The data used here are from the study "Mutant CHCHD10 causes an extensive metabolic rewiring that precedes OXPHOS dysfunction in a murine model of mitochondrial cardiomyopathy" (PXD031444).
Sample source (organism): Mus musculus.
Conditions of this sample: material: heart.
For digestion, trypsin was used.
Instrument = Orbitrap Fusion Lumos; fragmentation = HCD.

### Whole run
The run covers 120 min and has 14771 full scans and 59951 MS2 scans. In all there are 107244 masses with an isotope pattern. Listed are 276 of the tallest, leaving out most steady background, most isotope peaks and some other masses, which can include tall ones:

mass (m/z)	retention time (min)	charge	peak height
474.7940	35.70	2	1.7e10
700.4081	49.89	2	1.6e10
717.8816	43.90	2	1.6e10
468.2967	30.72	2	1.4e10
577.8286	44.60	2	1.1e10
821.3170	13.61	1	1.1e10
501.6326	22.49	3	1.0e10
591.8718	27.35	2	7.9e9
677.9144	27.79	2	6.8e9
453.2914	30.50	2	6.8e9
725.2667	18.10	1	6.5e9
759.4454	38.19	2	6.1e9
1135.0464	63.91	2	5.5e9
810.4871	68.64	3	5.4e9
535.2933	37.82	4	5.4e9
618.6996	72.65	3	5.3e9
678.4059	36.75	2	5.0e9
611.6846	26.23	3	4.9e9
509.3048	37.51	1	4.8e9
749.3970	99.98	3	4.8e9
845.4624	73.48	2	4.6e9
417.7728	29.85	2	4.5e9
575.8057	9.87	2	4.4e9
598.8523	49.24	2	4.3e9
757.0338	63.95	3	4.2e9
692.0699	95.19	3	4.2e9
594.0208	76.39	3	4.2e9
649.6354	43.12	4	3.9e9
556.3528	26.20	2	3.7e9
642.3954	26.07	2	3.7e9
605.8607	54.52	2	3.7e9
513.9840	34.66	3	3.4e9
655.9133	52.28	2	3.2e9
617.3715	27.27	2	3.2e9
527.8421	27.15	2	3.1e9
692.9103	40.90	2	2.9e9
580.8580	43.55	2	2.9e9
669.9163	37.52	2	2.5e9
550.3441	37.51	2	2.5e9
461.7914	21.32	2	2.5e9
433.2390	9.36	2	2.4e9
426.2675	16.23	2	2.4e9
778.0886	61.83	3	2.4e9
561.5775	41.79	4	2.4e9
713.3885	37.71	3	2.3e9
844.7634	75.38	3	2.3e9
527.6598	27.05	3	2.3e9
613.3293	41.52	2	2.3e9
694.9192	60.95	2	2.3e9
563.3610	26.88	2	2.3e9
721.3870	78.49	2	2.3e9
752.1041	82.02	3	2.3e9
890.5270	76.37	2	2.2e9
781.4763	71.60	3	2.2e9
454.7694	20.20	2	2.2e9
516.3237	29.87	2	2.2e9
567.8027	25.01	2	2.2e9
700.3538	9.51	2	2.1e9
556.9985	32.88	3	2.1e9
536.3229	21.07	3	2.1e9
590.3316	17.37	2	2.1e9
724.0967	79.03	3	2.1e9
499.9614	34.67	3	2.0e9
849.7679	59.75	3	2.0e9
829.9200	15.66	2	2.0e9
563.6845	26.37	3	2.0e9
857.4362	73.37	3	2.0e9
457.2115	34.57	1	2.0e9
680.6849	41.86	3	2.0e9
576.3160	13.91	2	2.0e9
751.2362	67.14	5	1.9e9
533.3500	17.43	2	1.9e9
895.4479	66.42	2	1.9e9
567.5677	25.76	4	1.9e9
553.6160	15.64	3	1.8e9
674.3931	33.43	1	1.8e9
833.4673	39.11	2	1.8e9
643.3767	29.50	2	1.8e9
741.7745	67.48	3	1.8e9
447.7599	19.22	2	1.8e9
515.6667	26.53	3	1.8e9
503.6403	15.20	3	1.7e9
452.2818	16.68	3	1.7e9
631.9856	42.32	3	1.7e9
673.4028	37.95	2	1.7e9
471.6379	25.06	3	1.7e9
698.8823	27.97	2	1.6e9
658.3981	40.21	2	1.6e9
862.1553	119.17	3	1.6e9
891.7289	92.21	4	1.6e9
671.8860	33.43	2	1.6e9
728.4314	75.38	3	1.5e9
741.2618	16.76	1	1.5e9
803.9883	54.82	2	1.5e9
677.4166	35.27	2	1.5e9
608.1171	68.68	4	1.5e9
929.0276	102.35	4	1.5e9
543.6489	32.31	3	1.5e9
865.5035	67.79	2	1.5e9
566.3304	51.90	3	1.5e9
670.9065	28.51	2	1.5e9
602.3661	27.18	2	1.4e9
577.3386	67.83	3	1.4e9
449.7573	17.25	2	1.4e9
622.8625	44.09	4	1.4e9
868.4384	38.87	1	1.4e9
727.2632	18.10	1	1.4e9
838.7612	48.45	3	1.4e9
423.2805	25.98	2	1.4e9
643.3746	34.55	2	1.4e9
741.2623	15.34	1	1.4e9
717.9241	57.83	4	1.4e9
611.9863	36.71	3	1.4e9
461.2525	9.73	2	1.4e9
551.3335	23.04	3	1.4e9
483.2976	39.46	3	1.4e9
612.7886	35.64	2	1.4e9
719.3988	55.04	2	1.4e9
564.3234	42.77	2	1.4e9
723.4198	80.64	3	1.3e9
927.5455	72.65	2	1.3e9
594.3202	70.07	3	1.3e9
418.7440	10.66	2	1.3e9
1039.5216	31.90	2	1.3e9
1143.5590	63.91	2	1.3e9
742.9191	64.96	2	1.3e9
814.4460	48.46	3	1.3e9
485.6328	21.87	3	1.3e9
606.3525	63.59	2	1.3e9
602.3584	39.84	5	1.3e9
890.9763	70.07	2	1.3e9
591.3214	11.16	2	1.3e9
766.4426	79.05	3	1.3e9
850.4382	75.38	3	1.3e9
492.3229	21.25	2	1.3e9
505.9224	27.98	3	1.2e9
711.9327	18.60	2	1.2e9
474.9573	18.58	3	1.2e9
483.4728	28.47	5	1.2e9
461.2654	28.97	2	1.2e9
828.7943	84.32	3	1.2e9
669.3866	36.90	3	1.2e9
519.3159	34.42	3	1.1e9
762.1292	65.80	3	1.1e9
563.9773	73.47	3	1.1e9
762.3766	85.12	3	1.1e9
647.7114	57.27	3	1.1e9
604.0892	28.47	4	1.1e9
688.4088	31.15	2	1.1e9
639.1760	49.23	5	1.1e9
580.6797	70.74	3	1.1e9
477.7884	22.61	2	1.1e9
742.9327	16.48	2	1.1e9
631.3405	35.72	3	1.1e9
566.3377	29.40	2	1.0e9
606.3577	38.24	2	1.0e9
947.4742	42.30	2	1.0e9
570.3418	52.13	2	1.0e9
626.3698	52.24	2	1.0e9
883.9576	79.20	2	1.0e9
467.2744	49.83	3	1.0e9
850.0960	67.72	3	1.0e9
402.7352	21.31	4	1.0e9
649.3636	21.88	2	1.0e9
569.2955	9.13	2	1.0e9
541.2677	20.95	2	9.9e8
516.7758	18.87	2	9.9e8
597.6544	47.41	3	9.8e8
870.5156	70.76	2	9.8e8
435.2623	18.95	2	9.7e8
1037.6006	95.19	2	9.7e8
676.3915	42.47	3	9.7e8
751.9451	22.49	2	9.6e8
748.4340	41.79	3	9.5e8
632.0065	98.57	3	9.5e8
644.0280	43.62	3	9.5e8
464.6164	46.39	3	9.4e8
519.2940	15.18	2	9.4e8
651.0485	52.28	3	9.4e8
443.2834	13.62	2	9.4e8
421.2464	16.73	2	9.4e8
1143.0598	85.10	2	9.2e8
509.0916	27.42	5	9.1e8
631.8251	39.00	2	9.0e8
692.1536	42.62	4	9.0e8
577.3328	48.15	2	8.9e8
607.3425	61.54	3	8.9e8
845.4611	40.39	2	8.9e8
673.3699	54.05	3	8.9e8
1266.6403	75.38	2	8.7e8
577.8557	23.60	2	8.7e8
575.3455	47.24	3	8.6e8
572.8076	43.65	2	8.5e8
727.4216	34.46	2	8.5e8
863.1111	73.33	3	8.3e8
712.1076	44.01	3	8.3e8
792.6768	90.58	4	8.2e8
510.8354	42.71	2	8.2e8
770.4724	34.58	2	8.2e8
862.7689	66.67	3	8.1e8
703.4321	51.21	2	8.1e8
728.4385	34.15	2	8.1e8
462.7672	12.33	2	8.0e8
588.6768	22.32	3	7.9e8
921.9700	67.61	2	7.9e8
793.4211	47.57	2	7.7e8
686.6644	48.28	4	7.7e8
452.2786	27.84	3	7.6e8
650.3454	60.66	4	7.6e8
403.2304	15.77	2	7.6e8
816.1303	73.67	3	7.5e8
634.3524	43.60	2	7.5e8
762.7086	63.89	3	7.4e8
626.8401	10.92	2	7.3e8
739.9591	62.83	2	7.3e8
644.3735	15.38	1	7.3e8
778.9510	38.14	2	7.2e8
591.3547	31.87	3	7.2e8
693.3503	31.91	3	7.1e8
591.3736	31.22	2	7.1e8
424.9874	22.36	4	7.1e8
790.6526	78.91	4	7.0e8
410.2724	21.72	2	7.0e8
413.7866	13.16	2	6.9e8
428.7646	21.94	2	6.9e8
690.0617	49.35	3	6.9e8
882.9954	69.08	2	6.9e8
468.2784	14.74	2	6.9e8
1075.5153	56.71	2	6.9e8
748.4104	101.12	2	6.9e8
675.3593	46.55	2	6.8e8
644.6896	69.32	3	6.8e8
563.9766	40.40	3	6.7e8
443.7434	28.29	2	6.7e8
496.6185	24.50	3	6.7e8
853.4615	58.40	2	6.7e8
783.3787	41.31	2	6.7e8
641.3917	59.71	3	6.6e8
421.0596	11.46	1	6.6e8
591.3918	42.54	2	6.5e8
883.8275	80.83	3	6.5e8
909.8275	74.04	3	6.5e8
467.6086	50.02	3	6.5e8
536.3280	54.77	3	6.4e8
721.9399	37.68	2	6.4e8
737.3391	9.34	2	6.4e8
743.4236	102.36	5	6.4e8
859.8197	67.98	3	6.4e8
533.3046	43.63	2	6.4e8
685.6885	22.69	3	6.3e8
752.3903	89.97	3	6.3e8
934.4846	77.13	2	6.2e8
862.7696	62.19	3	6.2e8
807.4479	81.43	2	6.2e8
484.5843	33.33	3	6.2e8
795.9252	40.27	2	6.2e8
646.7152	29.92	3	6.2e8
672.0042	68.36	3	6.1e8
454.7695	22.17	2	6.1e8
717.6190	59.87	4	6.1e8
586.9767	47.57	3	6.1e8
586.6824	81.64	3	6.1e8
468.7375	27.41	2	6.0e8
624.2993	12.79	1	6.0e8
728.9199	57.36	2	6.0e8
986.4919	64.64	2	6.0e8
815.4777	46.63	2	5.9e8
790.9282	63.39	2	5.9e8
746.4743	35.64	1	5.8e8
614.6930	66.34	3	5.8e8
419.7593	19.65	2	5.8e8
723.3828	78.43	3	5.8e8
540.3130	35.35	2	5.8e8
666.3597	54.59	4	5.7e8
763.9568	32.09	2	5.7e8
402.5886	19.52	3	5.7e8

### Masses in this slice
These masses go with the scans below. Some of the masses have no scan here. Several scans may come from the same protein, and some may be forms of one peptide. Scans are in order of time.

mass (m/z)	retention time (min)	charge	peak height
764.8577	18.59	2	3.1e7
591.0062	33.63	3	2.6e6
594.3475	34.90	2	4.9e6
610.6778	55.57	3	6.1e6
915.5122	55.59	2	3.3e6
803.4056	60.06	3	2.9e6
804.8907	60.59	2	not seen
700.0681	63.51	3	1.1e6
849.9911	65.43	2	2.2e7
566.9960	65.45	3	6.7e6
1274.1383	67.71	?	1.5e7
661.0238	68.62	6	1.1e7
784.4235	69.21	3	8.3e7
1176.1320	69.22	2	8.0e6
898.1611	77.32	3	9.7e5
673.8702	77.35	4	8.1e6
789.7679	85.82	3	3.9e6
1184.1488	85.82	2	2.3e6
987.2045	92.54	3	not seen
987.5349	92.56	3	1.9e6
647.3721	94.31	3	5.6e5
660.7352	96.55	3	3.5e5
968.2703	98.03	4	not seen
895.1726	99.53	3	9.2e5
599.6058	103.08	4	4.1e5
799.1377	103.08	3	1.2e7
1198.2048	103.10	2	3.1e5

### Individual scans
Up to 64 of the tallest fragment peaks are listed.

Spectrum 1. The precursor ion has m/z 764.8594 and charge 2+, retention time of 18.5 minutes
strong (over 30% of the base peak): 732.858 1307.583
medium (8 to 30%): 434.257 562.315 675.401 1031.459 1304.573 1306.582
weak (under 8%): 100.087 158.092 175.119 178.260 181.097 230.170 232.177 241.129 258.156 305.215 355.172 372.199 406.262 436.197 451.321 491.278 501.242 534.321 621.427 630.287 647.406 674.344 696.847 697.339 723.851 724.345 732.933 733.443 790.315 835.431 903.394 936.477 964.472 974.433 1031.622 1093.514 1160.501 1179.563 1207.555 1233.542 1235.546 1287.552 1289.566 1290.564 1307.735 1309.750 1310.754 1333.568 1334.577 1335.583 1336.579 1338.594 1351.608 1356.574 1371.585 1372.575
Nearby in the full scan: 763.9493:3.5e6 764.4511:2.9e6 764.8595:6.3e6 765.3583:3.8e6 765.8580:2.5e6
Fragment annotation:
y1	175.119
y3	436.197
b1	434.257
b2	491.278
b3	562.315
b4	675.401
b5	835.431
b6	964.472
b7	1093.514
b8	1207.555
y1-NH3	158.092
y2-CH4SO	258.156
y3-CH4SO	372.199
y4-CH4SO	501.242
y5-CH4SO	630.287
y6-CH4SO	790.315
y7-CH4SO	903.394
y8-CH4SO	974.433
y9-CH4SO	1031.459
b9-H2O	1336.579
a1	406.262
a3	534.321
a4	647.406
a6	936.477
a8	1179.563
prec-CH4SO^2	732.858
tag ion	305.215
Proposed peptide: [TMTpro]-EGALC[Carbamidomethyl]EENM[Oxidation]R - high, 99%
Protein: Elongation factor 2 (Eef2, P58252)

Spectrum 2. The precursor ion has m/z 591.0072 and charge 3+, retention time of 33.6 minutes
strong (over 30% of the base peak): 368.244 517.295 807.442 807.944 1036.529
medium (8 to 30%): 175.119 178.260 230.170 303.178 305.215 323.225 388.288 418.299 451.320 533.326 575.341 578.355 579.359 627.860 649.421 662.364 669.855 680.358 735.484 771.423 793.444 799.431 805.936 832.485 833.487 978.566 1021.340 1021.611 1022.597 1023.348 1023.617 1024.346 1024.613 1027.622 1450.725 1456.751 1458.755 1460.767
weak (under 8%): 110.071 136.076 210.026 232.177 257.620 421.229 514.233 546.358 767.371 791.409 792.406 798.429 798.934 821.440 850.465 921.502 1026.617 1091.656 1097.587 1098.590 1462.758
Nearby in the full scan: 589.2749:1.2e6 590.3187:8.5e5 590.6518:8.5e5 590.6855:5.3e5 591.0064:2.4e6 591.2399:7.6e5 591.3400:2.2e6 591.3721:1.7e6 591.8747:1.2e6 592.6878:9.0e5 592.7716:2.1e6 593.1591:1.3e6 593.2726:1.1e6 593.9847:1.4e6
Fragment annotation:
y1	451.320
y3	735.484
y3^2	368.244
y6	978.566
y7	1091.656
y8^2	627.860
b2	517.295
b3	680.358
b4	793.444
b5	850.465
b6	921.502
b7	1036.529
y4-NH3	833.487
immonium Y	136.076
tag ion	305.215
Proposed peptide: [TMTpro]-PDYLGADQRK[TMTpro] - high, 99%
Protein: 26S proteasome regulatory subunit 7 (Psmc2, P46471)

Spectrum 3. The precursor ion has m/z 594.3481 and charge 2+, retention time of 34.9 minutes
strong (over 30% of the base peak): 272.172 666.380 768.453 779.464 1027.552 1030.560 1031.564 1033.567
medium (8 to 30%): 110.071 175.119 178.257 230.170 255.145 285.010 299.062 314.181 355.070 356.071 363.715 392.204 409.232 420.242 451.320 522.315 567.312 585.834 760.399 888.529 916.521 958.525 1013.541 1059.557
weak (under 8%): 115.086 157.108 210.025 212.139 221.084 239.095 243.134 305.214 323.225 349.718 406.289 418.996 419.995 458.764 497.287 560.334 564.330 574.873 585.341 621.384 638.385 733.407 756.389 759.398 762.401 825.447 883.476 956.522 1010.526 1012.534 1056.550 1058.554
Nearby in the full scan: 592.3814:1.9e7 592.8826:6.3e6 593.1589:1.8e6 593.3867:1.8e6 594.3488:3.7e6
Fragment annotation:
y1	175.119
y2	272.172
y3	409.232
y4	522.315
y5	621.384
y6	768.453
b1	420.242
b2	567.312
b3	666.380
b4	779.464
b5	916.521
b5^2	458.764
y1-H2O	157.108
y2-NH3	255.145
y3-NH3	392.204
a3	638.385
a5	888.529
prec-H2O^2	585.341
prec-NH3^2	585.834
int. FVLH	497.287
immonium H	110.071
tag ion	305.214
Proposed peptide: [TMTpro]-DFVLHPR - high, 99%
Protein: E3 ubiquitin-protein ligase NEDD4 (Nedd4, P46935)

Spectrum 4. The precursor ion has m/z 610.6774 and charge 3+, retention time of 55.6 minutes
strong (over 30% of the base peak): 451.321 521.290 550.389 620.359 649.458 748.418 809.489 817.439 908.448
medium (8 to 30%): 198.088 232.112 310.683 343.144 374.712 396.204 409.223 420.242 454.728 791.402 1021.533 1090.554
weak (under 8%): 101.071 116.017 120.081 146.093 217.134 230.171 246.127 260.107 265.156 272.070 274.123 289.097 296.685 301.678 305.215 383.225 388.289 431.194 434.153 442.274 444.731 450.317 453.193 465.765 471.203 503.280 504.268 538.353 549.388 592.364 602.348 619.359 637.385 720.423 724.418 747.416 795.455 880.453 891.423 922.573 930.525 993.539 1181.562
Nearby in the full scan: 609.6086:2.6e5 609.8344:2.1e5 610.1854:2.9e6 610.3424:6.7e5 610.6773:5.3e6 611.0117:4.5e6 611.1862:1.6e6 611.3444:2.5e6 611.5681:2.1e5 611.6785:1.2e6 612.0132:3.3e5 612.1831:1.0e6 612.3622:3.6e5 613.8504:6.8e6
Fragment annotation:
y1	451.321
y2	550.389
y3	649.458
y4	809.489
y5	922.573
b1	420.242
b2	521.290
b3	620.359
b4	748.418
b5	908.448
b6	1021.533
b7	1181.562
b2-H2O	503.280
b3-H2O	602.348
b5-NH3	891.423
a3	592.364
a4	720.423
a5	880.453
a6	993.539
int. C[Carbamidomethyl]V-CO	232.112
int. C[Carbamidomethyl]L-CO	246.127
int. C[Carbamidomethyl]V	260.107
int. C[Carbamidomethyl]L	274.123
int. QC[Carbamidomethyl]	289.097
int. C[Carbamidomethyl]LC[Carbamidomethyl]	434.153
immonium Q	101.071
tag ion	305.215
Proposed peptide: [TMTpro]-DTVQC[Carbamidomethyl]LC[Carbamidomethyl]VVK[TMTpro] - high, 99%
Protein: Myelin-associated glycoprotein (Mag, P20917)

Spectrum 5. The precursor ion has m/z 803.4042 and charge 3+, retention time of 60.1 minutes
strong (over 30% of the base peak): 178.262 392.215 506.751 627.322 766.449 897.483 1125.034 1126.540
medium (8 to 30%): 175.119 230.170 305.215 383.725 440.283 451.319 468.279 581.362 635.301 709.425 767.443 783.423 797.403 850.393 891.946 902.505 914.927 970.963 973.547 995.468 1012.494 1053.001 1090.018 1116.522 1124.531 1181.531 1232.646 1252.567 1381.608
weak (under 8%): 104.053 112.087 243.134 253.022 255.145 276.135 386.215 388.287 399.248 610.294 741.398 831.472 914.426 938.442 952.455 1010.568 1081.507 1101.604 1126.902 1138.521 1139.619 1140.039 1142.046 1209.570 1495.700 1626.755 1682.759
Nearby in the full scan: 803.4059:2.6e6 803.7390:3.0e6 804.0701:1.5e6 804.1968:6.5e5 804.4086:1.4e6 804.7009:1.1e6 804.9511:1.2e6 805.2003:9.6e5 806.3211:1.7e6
Fragment annotation:
y1	175.119
y4	386.215
y7	627.322
y8	783.423
y8^2	392.215
y11	1012.494
y11^2	506.751
y14^2	635.301
y18^2	850.393
y19^2	914.426
y20^2	970.963
b1	468.279
b2	581.362
b3	709.425
b4	766.449
b5	897.483
b6	1010.568
b7	1139.619
y2-NH3	255.145
y7-NH3	610.294
y10-NH3	938.442
y11-NH3	995.468
y13-NH3	1181.531
y14-NH3	1252.567
y15-NH3	1381.608
y18-NH3	1682.759
a1	440.283
prec-H2O^3	797.403
int. LE	243.134
immonium M	104.053
immonium R-NH3	112.087
tag ion	305.215
y19^2+i	914.927
Proposed peptide: [TMTpro]-YLQGMLEAGEGGDRPGSGGPR - high, 99%
Protein: PDZ and LIM domain protein 4 (Pdlim4, P70271)

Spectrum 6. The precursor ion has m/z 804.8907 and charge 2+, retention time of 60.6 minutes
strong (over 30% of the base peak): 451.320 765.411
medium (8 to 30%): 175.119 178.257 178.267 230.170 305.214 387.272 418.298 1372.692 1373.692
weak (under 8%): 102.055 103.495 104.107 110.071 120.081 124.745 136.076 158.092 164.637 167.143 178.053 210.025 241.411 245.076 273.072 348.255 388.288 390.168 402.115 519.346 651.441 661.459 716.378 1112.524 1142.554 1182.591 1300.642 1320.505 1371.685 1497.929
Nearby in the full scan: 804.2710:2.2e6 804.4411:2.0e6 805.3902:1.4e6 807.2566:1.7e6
Fragment annotation: no ion series assigned
Proposed peptide: unassigned

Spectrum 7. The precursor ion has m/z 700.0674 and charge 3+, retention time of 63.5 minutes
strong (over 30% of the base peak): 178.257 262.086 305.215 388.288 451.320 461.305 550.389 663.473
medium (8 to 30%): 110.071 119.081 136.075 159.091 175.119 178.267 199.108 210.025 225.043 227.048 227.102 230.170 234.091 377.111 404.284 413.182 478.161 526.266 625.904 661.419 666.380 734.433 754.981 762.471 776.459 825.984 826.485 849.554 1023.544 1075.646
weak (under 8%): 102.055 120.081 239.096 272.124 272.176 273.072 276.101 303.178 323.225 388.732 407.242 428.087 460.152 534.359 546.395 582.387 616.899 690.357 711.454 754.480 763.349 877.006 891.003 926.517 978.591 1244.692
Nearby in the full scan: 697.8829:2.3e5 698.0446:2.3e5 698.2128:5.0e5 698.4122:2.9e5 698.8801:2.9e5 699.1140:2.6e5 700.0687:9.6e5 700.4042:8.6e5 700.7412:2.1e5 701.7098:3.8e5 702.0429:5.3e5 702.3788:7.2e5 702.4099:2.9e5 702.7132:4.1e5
Fragment annotation:
y1	451.320
y2	550.389
y3	663.473
y4	849.554
y5	978.591
y6	1075.646
y7^2	754.480
y11^3	666.380
b2	262.086
b4	478.161
b6	1023.544
b4-H2O	460.152
a2	234.091
int. C[Carbamidomethyl]TD	377.111
int. PEW	413.182
int. PEWL	526.266
int. DIK[TMTpro]	661.419
int. TDIK[TMTpro]	762.471
immonium E	102.055
immonium W	159.091
tag ion	305.215
y7^2+i	754.981
Proposed peptide: TC[Carbamidomethyl]TDIK[TMTpro]PEWLVK[TMTpro] - high, 99%
Protein: ATP-dependent RNA helicase DHX15 (Dhx15, O35286)

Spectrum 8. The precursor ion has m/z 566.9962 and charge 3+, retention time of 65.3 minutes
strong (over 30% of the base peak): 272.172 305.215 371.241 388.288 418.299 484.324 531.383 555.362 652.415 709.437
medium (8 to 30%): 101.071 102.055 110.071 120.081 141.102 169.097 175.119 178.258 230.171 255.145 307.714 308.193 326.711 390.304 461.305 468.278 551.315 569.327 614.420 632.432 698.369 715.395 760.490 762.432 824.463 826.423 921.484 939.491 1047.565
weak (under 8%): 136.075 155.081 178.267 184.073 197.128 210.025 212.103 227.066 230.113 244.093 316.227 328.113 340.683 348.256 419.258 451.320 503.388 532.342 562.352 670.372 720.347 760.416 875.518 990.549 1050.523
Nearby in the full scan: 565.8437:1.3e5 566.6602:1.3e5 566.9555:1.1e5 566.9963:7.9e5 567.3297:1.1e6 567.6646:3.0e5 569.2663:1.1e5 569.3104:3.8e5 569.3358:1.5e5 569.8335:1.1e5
Fragment annotation:
y1	175.119
y2	272.172
y3	371.241
y4	484.324
y5	555.362
y6	652.415
y6^2	326.711
y7	709.437
y8	824.463
y9	939.491
b1	418.299
b2	531.383
b3	632.432
b4	760.490
b5	875.518
b6	990.549
b7	1047.565
y2-NH3	255.145
y9-H2O	921.484
y10-NH3	1050.523
b3-H2O	614.420
a1	390.304
a2	503.388
int. PA-CO	141.102
int. GP	155.081
int. PA	169.097
int. VP	197.128
int. TQ-H2O	212.103
int. TQ	230.113
int. QD	244.093
immonium Q	101.071
tag ion	305.215
Proposed peptide: [TMTpro]-LLTQDDGPALVPR - high, 99%
Protein: Iron-sulfur cluster assembly factor IBA57, mitochondrial (Iba57, Q8CAK1)

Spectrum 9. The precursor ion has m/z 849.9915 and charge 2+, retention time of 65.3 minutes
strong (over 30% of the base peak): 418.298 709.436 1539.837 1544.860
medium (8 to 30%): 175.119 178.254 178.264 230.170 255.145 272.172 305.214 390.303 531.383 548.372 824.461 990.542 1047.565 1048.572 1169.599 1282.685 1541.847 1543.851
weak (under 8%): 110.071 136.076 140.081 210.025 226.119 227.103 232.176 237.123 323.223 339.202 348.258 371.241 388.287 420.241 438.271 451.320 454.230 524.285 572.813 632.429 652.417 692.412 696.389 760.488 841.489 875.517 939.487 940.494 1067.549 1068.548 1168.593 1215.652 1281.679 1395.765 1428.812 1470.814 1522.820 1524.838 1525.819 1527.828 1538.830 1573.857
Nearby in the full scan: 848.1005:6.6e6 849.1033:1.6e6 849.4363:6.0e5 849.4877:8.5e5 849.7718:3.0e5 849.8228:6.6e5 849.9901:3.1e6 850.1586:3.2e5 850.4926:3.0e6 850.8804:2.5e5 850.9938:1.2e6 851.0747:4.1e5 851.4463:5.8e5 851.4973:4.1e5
Same neutral mass as scan 8, at another charge and at about the same time. Shared peaks include scan 8's b7, y1, y2, y3, y6, y7, y8 and y9.
Fragment annotation:
y1	175.119
y2	272.172
y3	371.241
y6	652.417
y7	709.436
y8	824.461
y9	939.487
y10	1067.549
y11	1168.593
y12	1281.679
b1	418.298
b2	531.383
b3	632.429
b4	760.488
b5	875.517
b6	990.542
b7	1047.565
b9	1215.652
y2-NH3	255.145
y7-NH3	692.412
a1	390.303
int. GPA	226.119
int. GPAL	339.202
tag ion	305.214
y9+i	940.494
b7+i	1048.572
y10+i	1068.548
Proposed peptide: [TMTpro]-LLTQDDGPALVPR - high, 99%
Protein: Iron-sulfur cluster assembly factor IBA57, mitochondrial (Iba57, Q8CAK1)

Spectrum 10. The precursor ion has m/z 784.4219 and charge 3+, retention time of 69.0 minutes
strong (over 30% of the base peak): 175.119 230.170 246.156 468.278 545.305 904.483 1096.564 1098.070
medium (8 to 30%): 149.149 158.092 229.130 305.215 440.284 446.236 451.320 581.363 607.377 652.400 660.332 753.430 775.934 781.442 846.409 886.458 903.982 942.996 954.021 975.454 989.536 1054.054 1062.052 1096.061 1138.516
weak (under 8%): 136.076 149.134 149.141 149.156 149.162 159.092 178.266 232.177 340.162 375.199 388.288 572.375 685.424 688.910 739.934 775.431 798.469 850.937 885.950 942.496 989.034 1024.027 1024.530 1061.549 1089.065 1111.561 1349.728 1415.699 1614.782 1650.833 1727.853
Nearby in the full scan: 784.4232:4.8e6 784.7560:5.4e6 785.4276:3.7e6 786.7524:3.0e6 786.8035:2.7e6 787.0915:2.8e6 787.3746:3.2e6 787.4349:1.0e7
Fragment annotation:
y1	175.119
y2	246.156
y3	375.199
y4	446.236
y5	545.305
y6	660.332
y7	846.409
y8	975.454
y9	1138.516
y12^2	885.950
y13^2	942.496
b1	468.278
b2	581.363
b3	652.400
b4	781.442
b5^2	607.377
b6^2	688.910
b7^2	753.430
b9^2	903.982
b11^2	989.034
y1-NH3	158.092
y2-NH3	229.130
a1	440.284
immonium Y	136.076
immonium W	159.092
tag ion	305.215
y12^2+i	886.458
b9^2+i	904.483
y13^2+i	942.996
b11^2+i	989.536
Proposed peptide: [TMTpro]-YLAEK[TMTpro]YEWDVAEAR - high, 99%
Protein: Elongation factor 2 (Eef2, P58252)

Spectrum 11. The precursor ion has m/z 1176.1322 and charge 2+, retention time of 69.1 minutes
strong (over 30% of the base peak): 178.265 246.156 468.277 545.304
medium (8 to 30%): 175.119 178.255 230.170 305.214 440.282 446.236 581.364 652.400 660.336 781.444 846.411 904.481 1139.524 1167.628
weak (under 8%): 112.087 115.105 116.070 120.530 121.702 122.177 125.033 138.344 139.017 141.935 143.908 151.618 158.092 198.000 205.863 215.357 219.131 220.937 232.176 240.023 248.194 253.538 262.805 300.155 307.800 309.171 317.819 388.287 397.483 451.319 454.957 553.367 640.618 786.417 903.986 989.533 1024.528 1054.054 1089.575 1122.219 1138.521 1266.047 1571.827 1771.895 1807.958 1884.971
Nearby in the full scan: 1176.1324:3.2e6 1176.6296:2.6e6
Same neutral mass as scan 10, at another charge and at about the same time. The peaks in common include that scan's b9^2, y1, y2, y4, y5, y6, y7 and y9.
Fragment annotation:
y1	175.119
y2	246.156
y4	446.236
y5	545.304
y6	660.336
y7	846.411
y9	1138.521
b1	468.277
b2	581.364
b3	652.400
b4	781.444
b9^2	903.986
y1-NH3	158.092
a1	440.282
a2	553.367
prec-NH3^2	1167.628
int. VAE	300.155
immonium R-NH3	112.087
tag ion	305.214
b9^2+i	904.481
Proposed peptide: [TMTpro]-YLAEK[TMTpro]YEWDVAEAR - high, 99%
Protein: Elongation factor 2 (Eef2, P58252)

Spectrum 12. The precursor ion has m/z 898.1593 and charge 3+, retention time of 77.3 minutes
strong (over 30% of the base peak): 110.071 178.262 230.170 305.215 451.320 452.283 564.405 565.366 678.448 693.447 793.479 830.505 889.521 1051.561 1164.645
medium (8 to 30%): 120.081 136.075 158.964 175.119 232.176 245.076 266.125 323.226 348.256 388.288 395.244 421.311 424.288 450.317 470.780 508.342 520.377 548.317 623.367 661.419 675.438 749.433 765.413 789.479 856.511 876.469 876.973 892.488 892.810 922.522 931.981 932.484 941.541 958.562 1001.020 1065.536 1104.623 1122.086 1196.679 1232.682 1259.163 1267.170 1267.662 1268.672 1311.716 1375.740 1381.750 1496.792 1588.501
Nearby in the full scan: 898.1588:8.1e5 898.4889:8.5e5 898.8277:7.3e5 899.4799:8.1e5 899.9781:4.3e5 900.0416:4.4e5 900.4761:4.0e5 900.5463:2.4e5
Fragment annotation:
y1	451.320
y2	564.405
y3	693.447
y4	830.505
y5	958.562
y6^2	548.317
y7	1196.679
y9	1381.750
b1	452.283
b2	565.366
b3	678.448
b4	793.479
b5	922.522
b6	1051.561
b7	1164.645
b8	1311.716
b10	1496.792
b13^2	931.981
y3-H2O	675.438
y5-NH3	941.541
y5-H2O^2	470.780
y12-H2O^2	876.973
a1	424.288
prec-NH3^3	892.488
int. DE	245.076
int. HQ	266.125
immonium H	110.071
immonium F	120.081
tag ion	305.215
b13^2+i	932.484
Proposed peptide: [TMTpro]-FIIDEELFGQTHQHELK[TMTpro] - high, 99%
Protein: E3 ubiquitin-protein ligase NEDD4 (Nedd4, P46935)

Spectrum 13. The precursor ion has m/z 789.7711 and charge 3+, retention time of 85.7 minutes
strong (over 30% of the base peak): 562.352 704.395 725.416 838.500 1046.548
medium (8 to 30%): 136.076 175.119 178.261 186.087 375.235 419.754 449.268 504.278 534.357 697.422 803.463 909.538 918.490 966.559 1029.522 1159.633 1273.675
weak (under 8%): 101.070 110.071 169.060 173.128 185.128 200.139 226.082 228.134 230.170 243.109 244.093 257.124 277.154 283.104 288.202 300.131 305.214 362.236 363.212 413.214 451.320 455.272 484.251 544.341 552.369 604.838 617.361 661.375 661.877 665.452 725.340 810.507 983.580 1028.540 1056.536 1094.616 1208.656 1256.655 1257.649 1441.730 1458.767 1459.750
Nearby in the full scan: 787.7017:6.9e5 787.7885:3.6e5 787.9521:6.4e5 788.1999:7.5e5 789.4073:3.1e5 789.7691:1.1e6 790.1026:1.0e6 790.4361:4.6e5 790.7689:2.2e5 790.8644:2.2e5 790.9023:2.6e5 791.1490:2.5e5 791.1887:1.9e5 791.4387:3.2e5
Fragment annotation:
y1	175.119
y2	288.202
y3	375.235
y4	504.278
y5	617.361
y6	704.395
y7	803.463
y8	918.490
y9	1046.548
y10	1159.633
y11	1273.675
y13	1458.767
b1	362.236
b2	449.268
b3	562.352
b4	725.416
b5	838.500
b6	909.538
b7	966.559
b8	1094.616
b9	1208.656
y9-H2O	1028.540
y9-NH3	1029.522
y11-NH3	1256.655
y13-NH3	1441.730
b3-H2O	544.341
a3	534.357
a4	697.422
a5	810.507
int. LA	185.128
int. GQ	186.087
int. NL-CO	200.139
int. NL	228.134
int. QN	243.109
int. QD	244.093
int. AGQ	257.124
int. IY	277.154
int. GQN	300.131
int. GQNL	413.214
int. QNLQ	484.251
immonium Q	101.070
immonium Y	136.076
tag ion	305.214
y11-NH3+i	1257.649
Proposed peptide: [TMTpro]-GSIYLAGQNLQDVSLESLR - high, 99%
Protein: Iron-sulfur clusters transporter ABCB7, mitochondrial (Abcb7, Q61102)

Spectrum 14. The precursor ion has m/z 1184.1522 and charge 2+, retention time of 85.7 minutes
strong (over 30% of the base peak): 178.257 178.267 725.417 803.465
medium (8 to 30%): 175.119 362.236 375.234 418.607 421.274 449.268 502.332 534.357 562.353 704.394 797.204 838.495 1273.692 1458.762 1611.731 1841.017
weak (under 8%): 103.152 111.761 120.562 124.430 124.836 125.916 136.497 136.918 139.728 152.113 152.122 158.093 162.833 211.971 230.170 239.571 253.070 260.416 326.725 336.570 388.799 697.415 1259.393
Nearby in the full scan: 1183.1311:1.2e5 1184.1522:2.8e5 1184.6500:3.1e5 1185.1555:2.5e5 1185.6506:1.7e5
The same neutral mass as scan 13, in a different charge state and at about the same time. Shared peaks include that scan's b3, b4, b5, y1, y3, y6, y7 and y13.
Fragment annotation:
y1	175.119
y3	375.234
y6	704.394
y7	803.465
y13	1458.762
b1	362.236
b2	449.268
b3	562.353
b4	725.417
b5	838.495
y1-NH3	158.093
a2	421.274
a3	534.357
Proposed peptide: [TMTpro]-GSIYLAGQNLQDVSLESLR - high, 99%
Protein: Iron-sulfur clusters transporter ABCB7, mitochondrial (Abcb7, Q61102)

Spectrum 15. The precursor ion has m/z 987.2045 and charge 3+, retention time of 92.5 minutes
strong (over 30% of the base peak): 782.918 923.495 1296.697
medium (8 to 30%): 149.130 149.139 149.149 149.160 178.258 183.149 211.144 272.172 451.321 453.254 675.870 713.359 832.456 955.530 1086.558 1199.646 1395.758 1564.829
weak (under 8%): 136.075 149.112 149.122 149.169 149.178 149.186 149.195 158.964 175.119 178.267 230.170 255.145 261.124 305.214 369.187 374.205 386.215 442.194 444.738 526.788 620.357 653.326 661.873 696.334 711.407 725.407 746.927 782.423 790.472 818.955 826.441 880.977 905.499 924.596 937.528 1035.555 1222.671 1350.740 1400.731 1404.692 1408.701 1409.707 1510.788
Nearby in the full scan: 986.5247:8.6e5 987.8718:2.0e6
Fragment annotation:
y1	175.119
y2	272.172
y3	386.215
y6	713.359
y7	826.441
y8	923.495
y9	1086.558
y10	1199.646
y11	1296.697
y12	1395.758
y13	1510.788
b4	790.472
b5	905.499
b5^2	453.254
b6^2	526.788
b8	1222.671
b9	1350.740
b9^2	675.870
b10^2	725.407
b11	1564.829
b11^2	782.918
b12^2	832.456
b13^2	880.977
b14^2	937.528
y2-NH3	255.145
y3-NH3	369.187
y6-NH3	696.334
b5-NH3^2	444.738
int. PL-CO	183.149
int. PL	211.144
int. YP	261.124
int. PLY	374.205
int. PTEN	442.194
immonium Y	136.075
tag ion	305.214
Proposed peptide: [TMTpro]-LTRDDFLGQVDVPLYPLPTENPR - high, 99%
Protein: E3 ubiquitin-protein ligase NEDD4 (Nedd4, P46935)

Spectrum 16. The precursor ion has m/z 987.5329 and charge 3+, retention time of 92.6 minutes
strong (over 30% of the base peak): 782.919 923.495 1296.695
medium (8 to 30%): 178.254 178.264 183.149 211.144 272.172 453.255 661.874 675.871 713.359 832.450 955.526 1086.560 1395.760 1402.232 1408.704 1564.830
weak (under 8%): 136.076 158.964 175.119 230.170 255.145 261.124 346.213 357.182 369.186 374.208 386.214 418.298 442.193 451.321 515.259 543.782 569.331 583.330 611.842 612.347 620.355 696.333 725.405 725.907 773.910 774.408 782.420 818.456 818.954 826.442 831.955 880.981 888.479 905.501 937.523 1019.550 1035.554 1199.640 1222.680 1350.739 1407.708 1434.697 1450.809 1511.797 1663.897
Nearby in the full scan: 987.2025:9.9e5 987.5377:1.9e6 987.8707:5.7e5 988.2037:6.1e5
Fragment annotation:
y1	175.119
y2	272.172
y3	386.214
y4	515.259
y6	713.359
y6^2	357.182
y7	826.442
y8	923.495
y9	1086.560
y9^2	543.782
y10	1199.640
y11	1296.695
y12	1395.760
b1	418.298
b5	905.501
b5^2	453.255
b7^2	583.330
b8	1222.680
b8^2	611.842
b9	1350.739
b9^2	675.871
b10^2	725.405
b11	1564.830
b11^2	782.919
b12	1663.897
b12^2	832.450
b13^2	880.981
b14^2	937.523
y2-NH3	255.145
y3-NH3	369.186
y6-NH3	696.333
b5-NH3	888.479
b11-H2O^2	773.910
b11-NH3^2	774.408
int. PL-CO	183.149
int. PL	211.144
int. YP	261.124
int. PLY	374.208
int. PTEN	442.193
immonium Y	136.076
b8^2+i	612.347
b10^2+i	725.907
Proposed peptide: [TMTpro]-LTRDDFLGQVDVPLYPLPTENPR via the M+1 peak - high, 99%
Protein: E3 ubiquitin-protein ligase NEDD4 (Nedd4, P46935)

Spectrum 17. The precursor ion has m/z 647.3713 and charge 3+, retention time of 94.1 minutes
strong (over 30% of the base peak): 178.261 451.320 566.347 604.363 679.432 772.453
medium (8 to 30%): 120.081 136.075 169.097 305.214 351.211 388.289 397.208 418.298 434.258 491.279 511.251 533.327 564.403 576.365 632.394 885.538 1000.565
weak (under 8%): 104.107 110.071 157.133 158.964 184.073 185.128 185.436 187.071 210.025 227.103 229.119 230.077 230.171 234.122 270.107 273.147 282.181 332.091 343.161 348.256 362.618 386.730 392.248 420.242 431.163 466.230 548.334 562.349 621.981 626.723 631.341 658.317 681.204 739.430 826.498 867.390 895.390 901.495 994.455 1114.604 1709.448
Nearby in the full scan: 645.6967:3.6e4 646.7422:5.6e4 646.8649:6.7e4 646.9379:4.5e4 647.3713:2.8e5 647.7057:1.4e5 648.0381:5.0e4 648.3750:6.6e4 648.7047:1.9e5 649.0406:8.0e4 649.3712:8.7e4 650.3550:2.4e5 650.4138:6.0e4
Fragment annotation:
y1	451.320
y2	566.347
y3	679.432
y4	826.498
b1	434.258
b2	491.279
b3	604.363
b5	772.453
b6	885.538
b7	1000.565
b8	1114.604
y2-H2O	548.334
a3	576.365
int. AL-CO	157.133
int. PA	169.097
int. AL	185.128
int. LD	229.119
int. DN	230.077
int. IPA	282.181
int. LDN	343.161
int. PALD	397.208
int. PALDN	511.251
int. PALDNF	658.317
immonium F	120.081
tag ion	305.214
Proposed peptide: [TMTpro]-EGIPALDNFLDK[TMTpro] - high, 99%
Protein: Elongation factor 2 (Eef2, P58252)

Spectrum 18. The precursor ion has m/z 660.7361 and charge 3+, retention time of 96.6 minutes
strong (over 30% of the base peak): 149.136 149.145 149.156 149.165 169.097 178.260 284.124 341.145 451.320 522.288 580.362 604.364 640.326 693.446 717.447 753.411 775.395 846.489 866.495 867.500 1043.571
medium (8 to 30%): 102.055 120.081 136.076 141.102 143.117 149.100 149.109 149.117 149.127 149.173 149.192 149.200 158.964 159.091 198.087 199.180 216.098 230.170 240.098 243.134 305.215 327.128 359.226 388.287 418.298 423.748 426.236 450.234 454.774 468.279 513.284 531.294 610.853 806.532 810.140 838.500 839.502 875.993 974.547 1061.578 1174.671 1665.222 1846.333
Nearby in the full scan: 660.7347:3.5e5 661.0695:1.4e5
Fragment annotation:
y1	451.320
y2	580.362
y3	693.446
y4	806.532
b1	418.298
b3	604.364
b4	717.447
b5	846.489
b6	974.547
b7	1061.578
b8	1174.671
b7-H2O	1043.571
immonium E	102.055
tag ion	305.215
Proposed peptide: [TMTpro]-IGELEQSLLLEK[TMTpro] - high, 99%
Protein: CAP-Gly domain-containing linker protein 2 (Clip2, Q9Z0H8)

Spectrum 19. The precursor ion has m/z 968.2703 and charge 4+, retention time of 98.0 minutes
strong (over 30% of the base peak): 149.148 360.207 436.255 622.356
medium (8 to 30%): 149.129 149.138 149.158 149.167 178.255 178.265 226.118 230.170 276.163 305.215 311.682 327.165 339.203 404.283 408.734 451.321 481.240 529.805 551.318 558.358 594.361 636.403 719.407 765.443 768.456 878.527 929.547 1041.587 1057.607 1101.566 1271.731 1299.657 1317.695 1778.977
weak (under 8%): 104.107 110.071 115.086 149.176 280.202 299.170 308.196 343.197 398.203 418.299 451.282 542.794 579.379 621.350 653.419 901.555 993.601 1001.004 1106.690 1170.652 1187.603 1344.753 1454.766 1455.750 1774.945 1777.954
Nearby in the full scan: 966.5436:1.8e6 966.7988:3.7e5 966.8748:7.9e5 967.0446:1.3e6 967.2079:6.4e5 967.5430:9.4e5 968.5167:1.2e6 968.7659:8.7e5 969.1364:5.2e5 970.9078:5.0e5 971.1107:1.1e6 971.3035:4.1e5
Fragment annotation:
y1	451.321
y2	579.379
y3	636.403
y4	765.443
y5	878.527
y6	1041.587
y8	1317.695
y9	1454.766
y14^2	1001.004
y20^2	1299.657
b1	404.283
b2	551.318
b3	622.356
b4	719.407
b6	929.547
b7	1057.607
b9	1271.731
b3-CH4SO	558.358
b7-CH4SO	993.601
b8-CH4SO	1106.690
a3	594.361
a6	901.555
int. PQ	226.118
int. PPL	308.196
int. TPQ	327.165
int. PLQ	339.203
int. QIT	343.197
int. PQTA	398.203
int. PPLQ	436.255
immonium H	110.071
tag ion	305.215
Proposed peptide: [TMTpro]-VM[Oxidation]APPLQITPQTATVAFDNVHFEYIEGQK[TMTpro] via the M+1 peak - high, 98%
Protein: Iron-sulfur clusters transporter ABCB7, mitochondrial (Abcb7, Q61102)

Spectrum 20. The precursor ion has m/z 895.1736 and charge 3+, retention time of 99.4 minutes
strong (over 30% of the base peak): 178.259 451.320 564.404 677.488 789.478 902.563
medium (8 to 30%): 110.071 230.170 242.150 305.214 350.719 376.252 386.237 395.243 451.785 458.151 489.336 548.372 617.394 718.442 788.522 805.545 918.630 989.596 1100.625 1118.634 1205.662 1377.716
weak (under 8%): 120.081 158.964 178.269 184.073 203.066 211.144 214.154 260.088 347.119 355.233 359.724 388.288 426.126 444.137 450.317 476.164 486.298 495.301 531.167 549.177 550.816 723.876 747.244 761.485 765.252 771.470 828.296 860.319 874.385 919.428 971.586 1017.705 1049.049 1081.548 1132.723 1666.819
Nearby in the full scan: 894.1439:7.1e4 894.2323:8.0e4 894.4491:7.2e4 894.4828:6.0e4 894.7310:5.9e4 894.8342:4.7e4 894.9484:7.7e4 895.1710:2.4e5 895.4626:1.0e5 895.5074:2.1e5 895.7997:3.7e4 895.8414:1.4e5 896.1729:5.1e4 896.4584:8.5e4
Fragment annotation:
y1	451.320
y2	564.404
y3	677.488
y4	805.545
y5	918.630
y6	1017.705
y7	1132.723
b1	376.252
b2	489.336
b3	617.394
b4	718.442
b5	789.478
b6	902.563
b7	989.596
b8	1118.634
b9	1205.662
b11	1377.716
b14	1666.819
y4-NH3	788.522
b5-H2O	771.470
b7-H2O	971.586
b8-H2O	1100.625
a5	761.485
int. DS	203.066
int. LQ-CO	214.154
int. LQ	242.150
int. SGD	260.088
int. SGDS	347.119
int. LQI	355.233
tag ion	305.214
Proposed peptide: [TMTpro]-ALQTALSESGDSSDVLQILK[TMTpro] - high, 99%
Protein: Tumor necrosis factor receptor type 1-associated DEATH domain protein (Tradd, Q3U0V2)

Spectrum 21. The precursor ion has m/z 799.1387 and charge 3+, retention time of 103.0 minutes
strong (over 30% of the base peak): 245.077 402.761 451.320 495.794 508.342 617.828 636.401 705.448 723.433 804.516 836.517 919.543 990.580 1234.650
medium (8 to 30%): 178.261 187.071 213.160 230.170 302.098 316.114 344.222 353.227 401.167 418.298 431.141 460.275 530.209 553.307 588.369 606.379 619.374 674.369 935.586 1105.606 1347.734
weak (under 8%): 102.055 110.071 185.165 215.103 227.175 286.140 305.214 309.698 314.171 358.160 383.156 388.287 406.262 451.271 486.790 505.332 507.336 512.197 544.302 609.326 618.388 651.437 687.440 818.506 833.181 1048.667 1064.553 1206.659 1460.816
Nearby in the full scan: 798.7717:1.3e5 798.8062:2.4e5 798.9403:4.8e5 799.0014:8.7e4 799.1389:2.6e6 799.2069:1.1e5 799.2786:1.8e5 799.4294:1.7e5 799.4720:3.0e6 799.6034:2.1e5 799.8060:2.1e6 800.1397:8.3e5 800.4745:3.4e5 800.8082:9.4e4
Fragment annotation:
y1	451.320
y2	508.342
y3	636.401
y4	723.433
y5	836.517
y6	935.586
y7	1048.667
b1	418.298
b2	505.332
b3	606.379
b4	705.448
b5	804.516
b6	919.543
b7	990.580
b8	1105.606
b9	1234.650
b10	1347.734
b11	1460.816
y3-H2O	618.388
y3-NH3	619.374
y5-H2O	818.506
b3-H2O	588.369
b4-H2O	687.440
a9	1206.659
int. IV-CO	185.165
int. DA	187.071
int. IV	213.160
int. VD	215.103
int. II	227.175
int. DE	245.077
int. VDA	286.140
int. DAD	302.098
int. VVD	314.171
int. ADE	316.114
int. DEI	358.160
int. VDAD	401.167
int. DADE	431.141
immonium E	102.055
tag ion	305.214
Proposed peptide: [TMTpro]-LSTVVDADEIIVLSQGK[TMTpro] - high, 99%
Protein: Iron-sulfur clusters transporter ABCB7, mitochondrial (Abcb7, Q61102)

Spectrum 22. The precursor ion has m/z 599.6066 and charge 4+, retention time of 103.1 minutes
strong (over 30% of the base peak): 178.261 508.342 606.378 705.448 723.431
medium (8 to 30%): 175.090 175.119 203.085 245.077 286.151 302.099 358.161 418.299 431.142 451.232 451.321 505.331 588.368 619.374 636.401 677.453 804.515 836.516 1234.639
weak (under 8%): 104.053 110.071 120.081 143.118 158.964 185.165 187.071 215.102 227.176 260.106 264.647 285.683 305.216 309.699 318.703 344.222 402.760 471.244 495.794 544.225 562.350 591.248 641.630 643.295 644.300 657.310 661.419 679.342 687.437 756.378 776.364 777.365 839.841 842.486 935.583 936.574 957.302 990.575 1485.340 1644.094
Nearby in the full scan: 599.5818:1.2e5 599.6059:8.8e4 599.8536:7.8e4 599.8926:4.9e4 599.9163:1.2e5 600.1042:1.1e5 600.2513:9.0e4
Same neutral mass as scan 21, at another charge and at about the same time. The peaks in common include that scan's b7, b9, y1, y2, y3, y4, y5 and y6.
Fragment annotation:
y1	451.321
y2	508.342
y3	636.401
y3^2	318.703
y4	723.431
y5	836.516
y6	935.583
b1	418.299
b2	505.331
b3	606.378
b4	705.448
b5	804.515
b7	990.575
b9	1234.639
y3-NH3	619.374
b3-H2O	588.368
b4-H2O	687.437
a4	677.453
int. DA	187.071
int. VD	215.102
int. II	227.176
int. DE	245.077
int. DAD	302.099
int. DEI	358.161
int. DADE	431.142
int. DEII	471.244
tag ion	305.216
Proposed peptide: [TMTpro]-LSTVVDADEIIVLSQGK[TMTpro] - high, 99%
Protein: Iron-sulfur clusters transporter ABCB7, mitochondrial (Abcb7, Q61102)

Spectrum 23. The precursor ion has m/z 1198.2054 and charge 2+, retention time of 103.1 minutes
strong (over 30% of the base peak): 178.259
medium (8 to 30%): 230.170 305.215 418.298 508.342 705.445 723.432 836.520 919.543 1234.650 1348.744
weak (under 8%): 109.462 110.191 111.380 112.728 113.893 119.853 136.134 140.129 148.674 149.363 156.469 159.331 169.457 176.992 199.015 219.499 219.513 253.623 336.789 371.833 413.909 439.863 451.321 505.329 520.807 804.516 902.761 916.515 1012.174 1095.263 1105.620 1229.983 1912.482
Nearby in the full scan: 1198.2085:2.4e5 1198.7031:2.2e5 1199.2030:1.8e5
The same neutral mass as scan 22, at another charge and at about the same time. Recurring here: that scan's b2, b4, b5, b9, y1, y2, y4 and y5.
Fragment annotation:
y1	451.321
y2	508.342
y4	723.432
y5	836.520
b1	418.298
b2	505.329
b4	705.445
b5	804.516
b6	919.543
b9	1234.650
tag ion	305.215
Proposed peptide: [TMTpro]-LSTVVDADEIIVLSQGK[TMTpro] - high, 99%
Protein: Iron-sulfur clusters transporter ABCB7, mitochondrial (Abcb7, Q61102)

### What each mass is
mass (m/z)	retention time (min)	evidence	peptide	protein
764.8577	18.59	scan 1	[TMTpro]-EGALC[Carbamidomethyl]EENM[Oxidation]R	Eef2
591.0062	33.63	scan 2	[TMTpro]-PDYLGADQRK[TMTpro]	Psmc2
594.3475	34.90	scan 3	[TMTpro]-DFVLHPR	Nedd4
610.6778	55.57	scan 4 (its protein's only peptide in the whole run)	[TMTpro]-DTVQC[Carbamidomethyl]LC[Carbamidomethyl]VVK[TMTpro]	Mag (rests on one peptide)
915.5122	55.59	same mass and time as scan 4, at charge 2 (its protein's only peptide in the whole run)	[TMTpro]-DTVQC[Carbamidomethyl]LC[Carbamidomethyl]VVK[TMTpro]	Mag (rests on one peptide)
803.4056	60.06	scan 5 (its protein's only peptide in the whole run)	[TMTpro]-YLQGMLEAGEGGDRPGSGGPR	Pdlim4 (rests on one peptide)
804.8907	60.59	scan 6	unlabelled	-
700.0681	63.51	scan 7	TC[Carbamidomethyl]TDIK[TMTpro]PEWLVK[TMTpro]	Dhx15
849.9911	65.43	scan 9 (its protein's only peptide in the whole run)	[TMTpro]-LLTQDDGPALVPR	Iba57 (rests on one peptide)
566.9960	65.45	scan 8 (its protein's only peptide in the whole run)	[TMTpro]-LLTQDDGPALVPR	Iba57 (rests on one peptide)
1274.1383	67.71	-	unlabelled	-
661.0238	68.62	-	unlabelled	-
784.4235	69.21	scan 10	[TMTpro]-YLAEK[TMTpro]YEWDVAEAR	Eef2
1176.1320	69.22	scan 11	[TMTpro]-YLAEK[TMTpro]YEWDVAEAR	Eef2
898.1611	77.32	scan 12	[TMTpro]-FIIDEELFGQTHQHELK[TMTpro]	Nedd4
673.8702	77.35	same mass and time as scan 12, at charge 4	[TMTpro]-FIIDEELFGQTHQHELK[TMTpro]	Nedd4
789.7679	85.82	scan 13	[TMTpro]-GSIYLAGQNLQDVSLESLR	Abcb7
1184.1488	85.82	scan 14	[TMTpro]-GSIYLAGQNLQDVSLESLR	Abcb7
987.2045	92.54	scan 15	[TMTpro]-LTRDDFLGQVDVPLYPLPTENPR	Nedd4
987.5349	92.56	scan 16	[TMTpro]-LTRDDFLGQVDVPLYPLPTENPR via the M+1 peak	Nedd4
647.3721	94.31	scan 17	[TMTpro]-EGIPALDNFLDK[TMTpro]	Eef2
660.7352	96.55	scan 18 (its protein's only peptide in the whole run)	[TMTpro]-IGELEQSLLLEK[TMTpro]	Clip2 (rests on one peptide)
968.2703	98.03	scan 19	[TMTpro]-VM[Oxidation]APPLQITPQTATVAFDNVHFEYIEGQK[TMTpro] via the M+1 peak	Abcb7
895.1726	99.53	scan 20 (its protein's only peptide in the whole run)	[TMTpro]-ALQTALSESGDSSDVLQILK[TMTpro]	Tradd (rests on one peptide)
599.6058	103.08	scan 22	[TMTpro]-LSTVVDADEIIVLSQGK[TMTpro]	Abcb7
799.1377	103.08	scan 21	[TMTpro]-LSTVVDADEIIVLSQGK[TMTpro]	Abcb7
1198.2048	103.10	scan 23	[TMTpro]-LSTVVDADEIIVLSQGK[TMTpro]	Abcb7

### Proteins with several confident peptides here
- Scans 1, 10, 11 and 17: 3 peptides of Elongation factor 2 (Eef2, P58252). These scans cover residues 634-647, 689-698 and 846-857 of its 858 residues.
- Scans 3, 12, 15 and 16: 3 peptides of E3 ubiquitin-protein ligase NEDD4 (Nedd4, P46935). These scans cover residues 156-178, 187-193 and 687-703 of its 887 residues.
- Scans 13, 14, 19, 21, 22 and 23: 3 peptides of Iron-sulfur clusters transporter ABCB7, mitochondrial (Abcb7, Q61102). These scans cover residues 458-486, 527-545 and 667-683 of its 752 residues.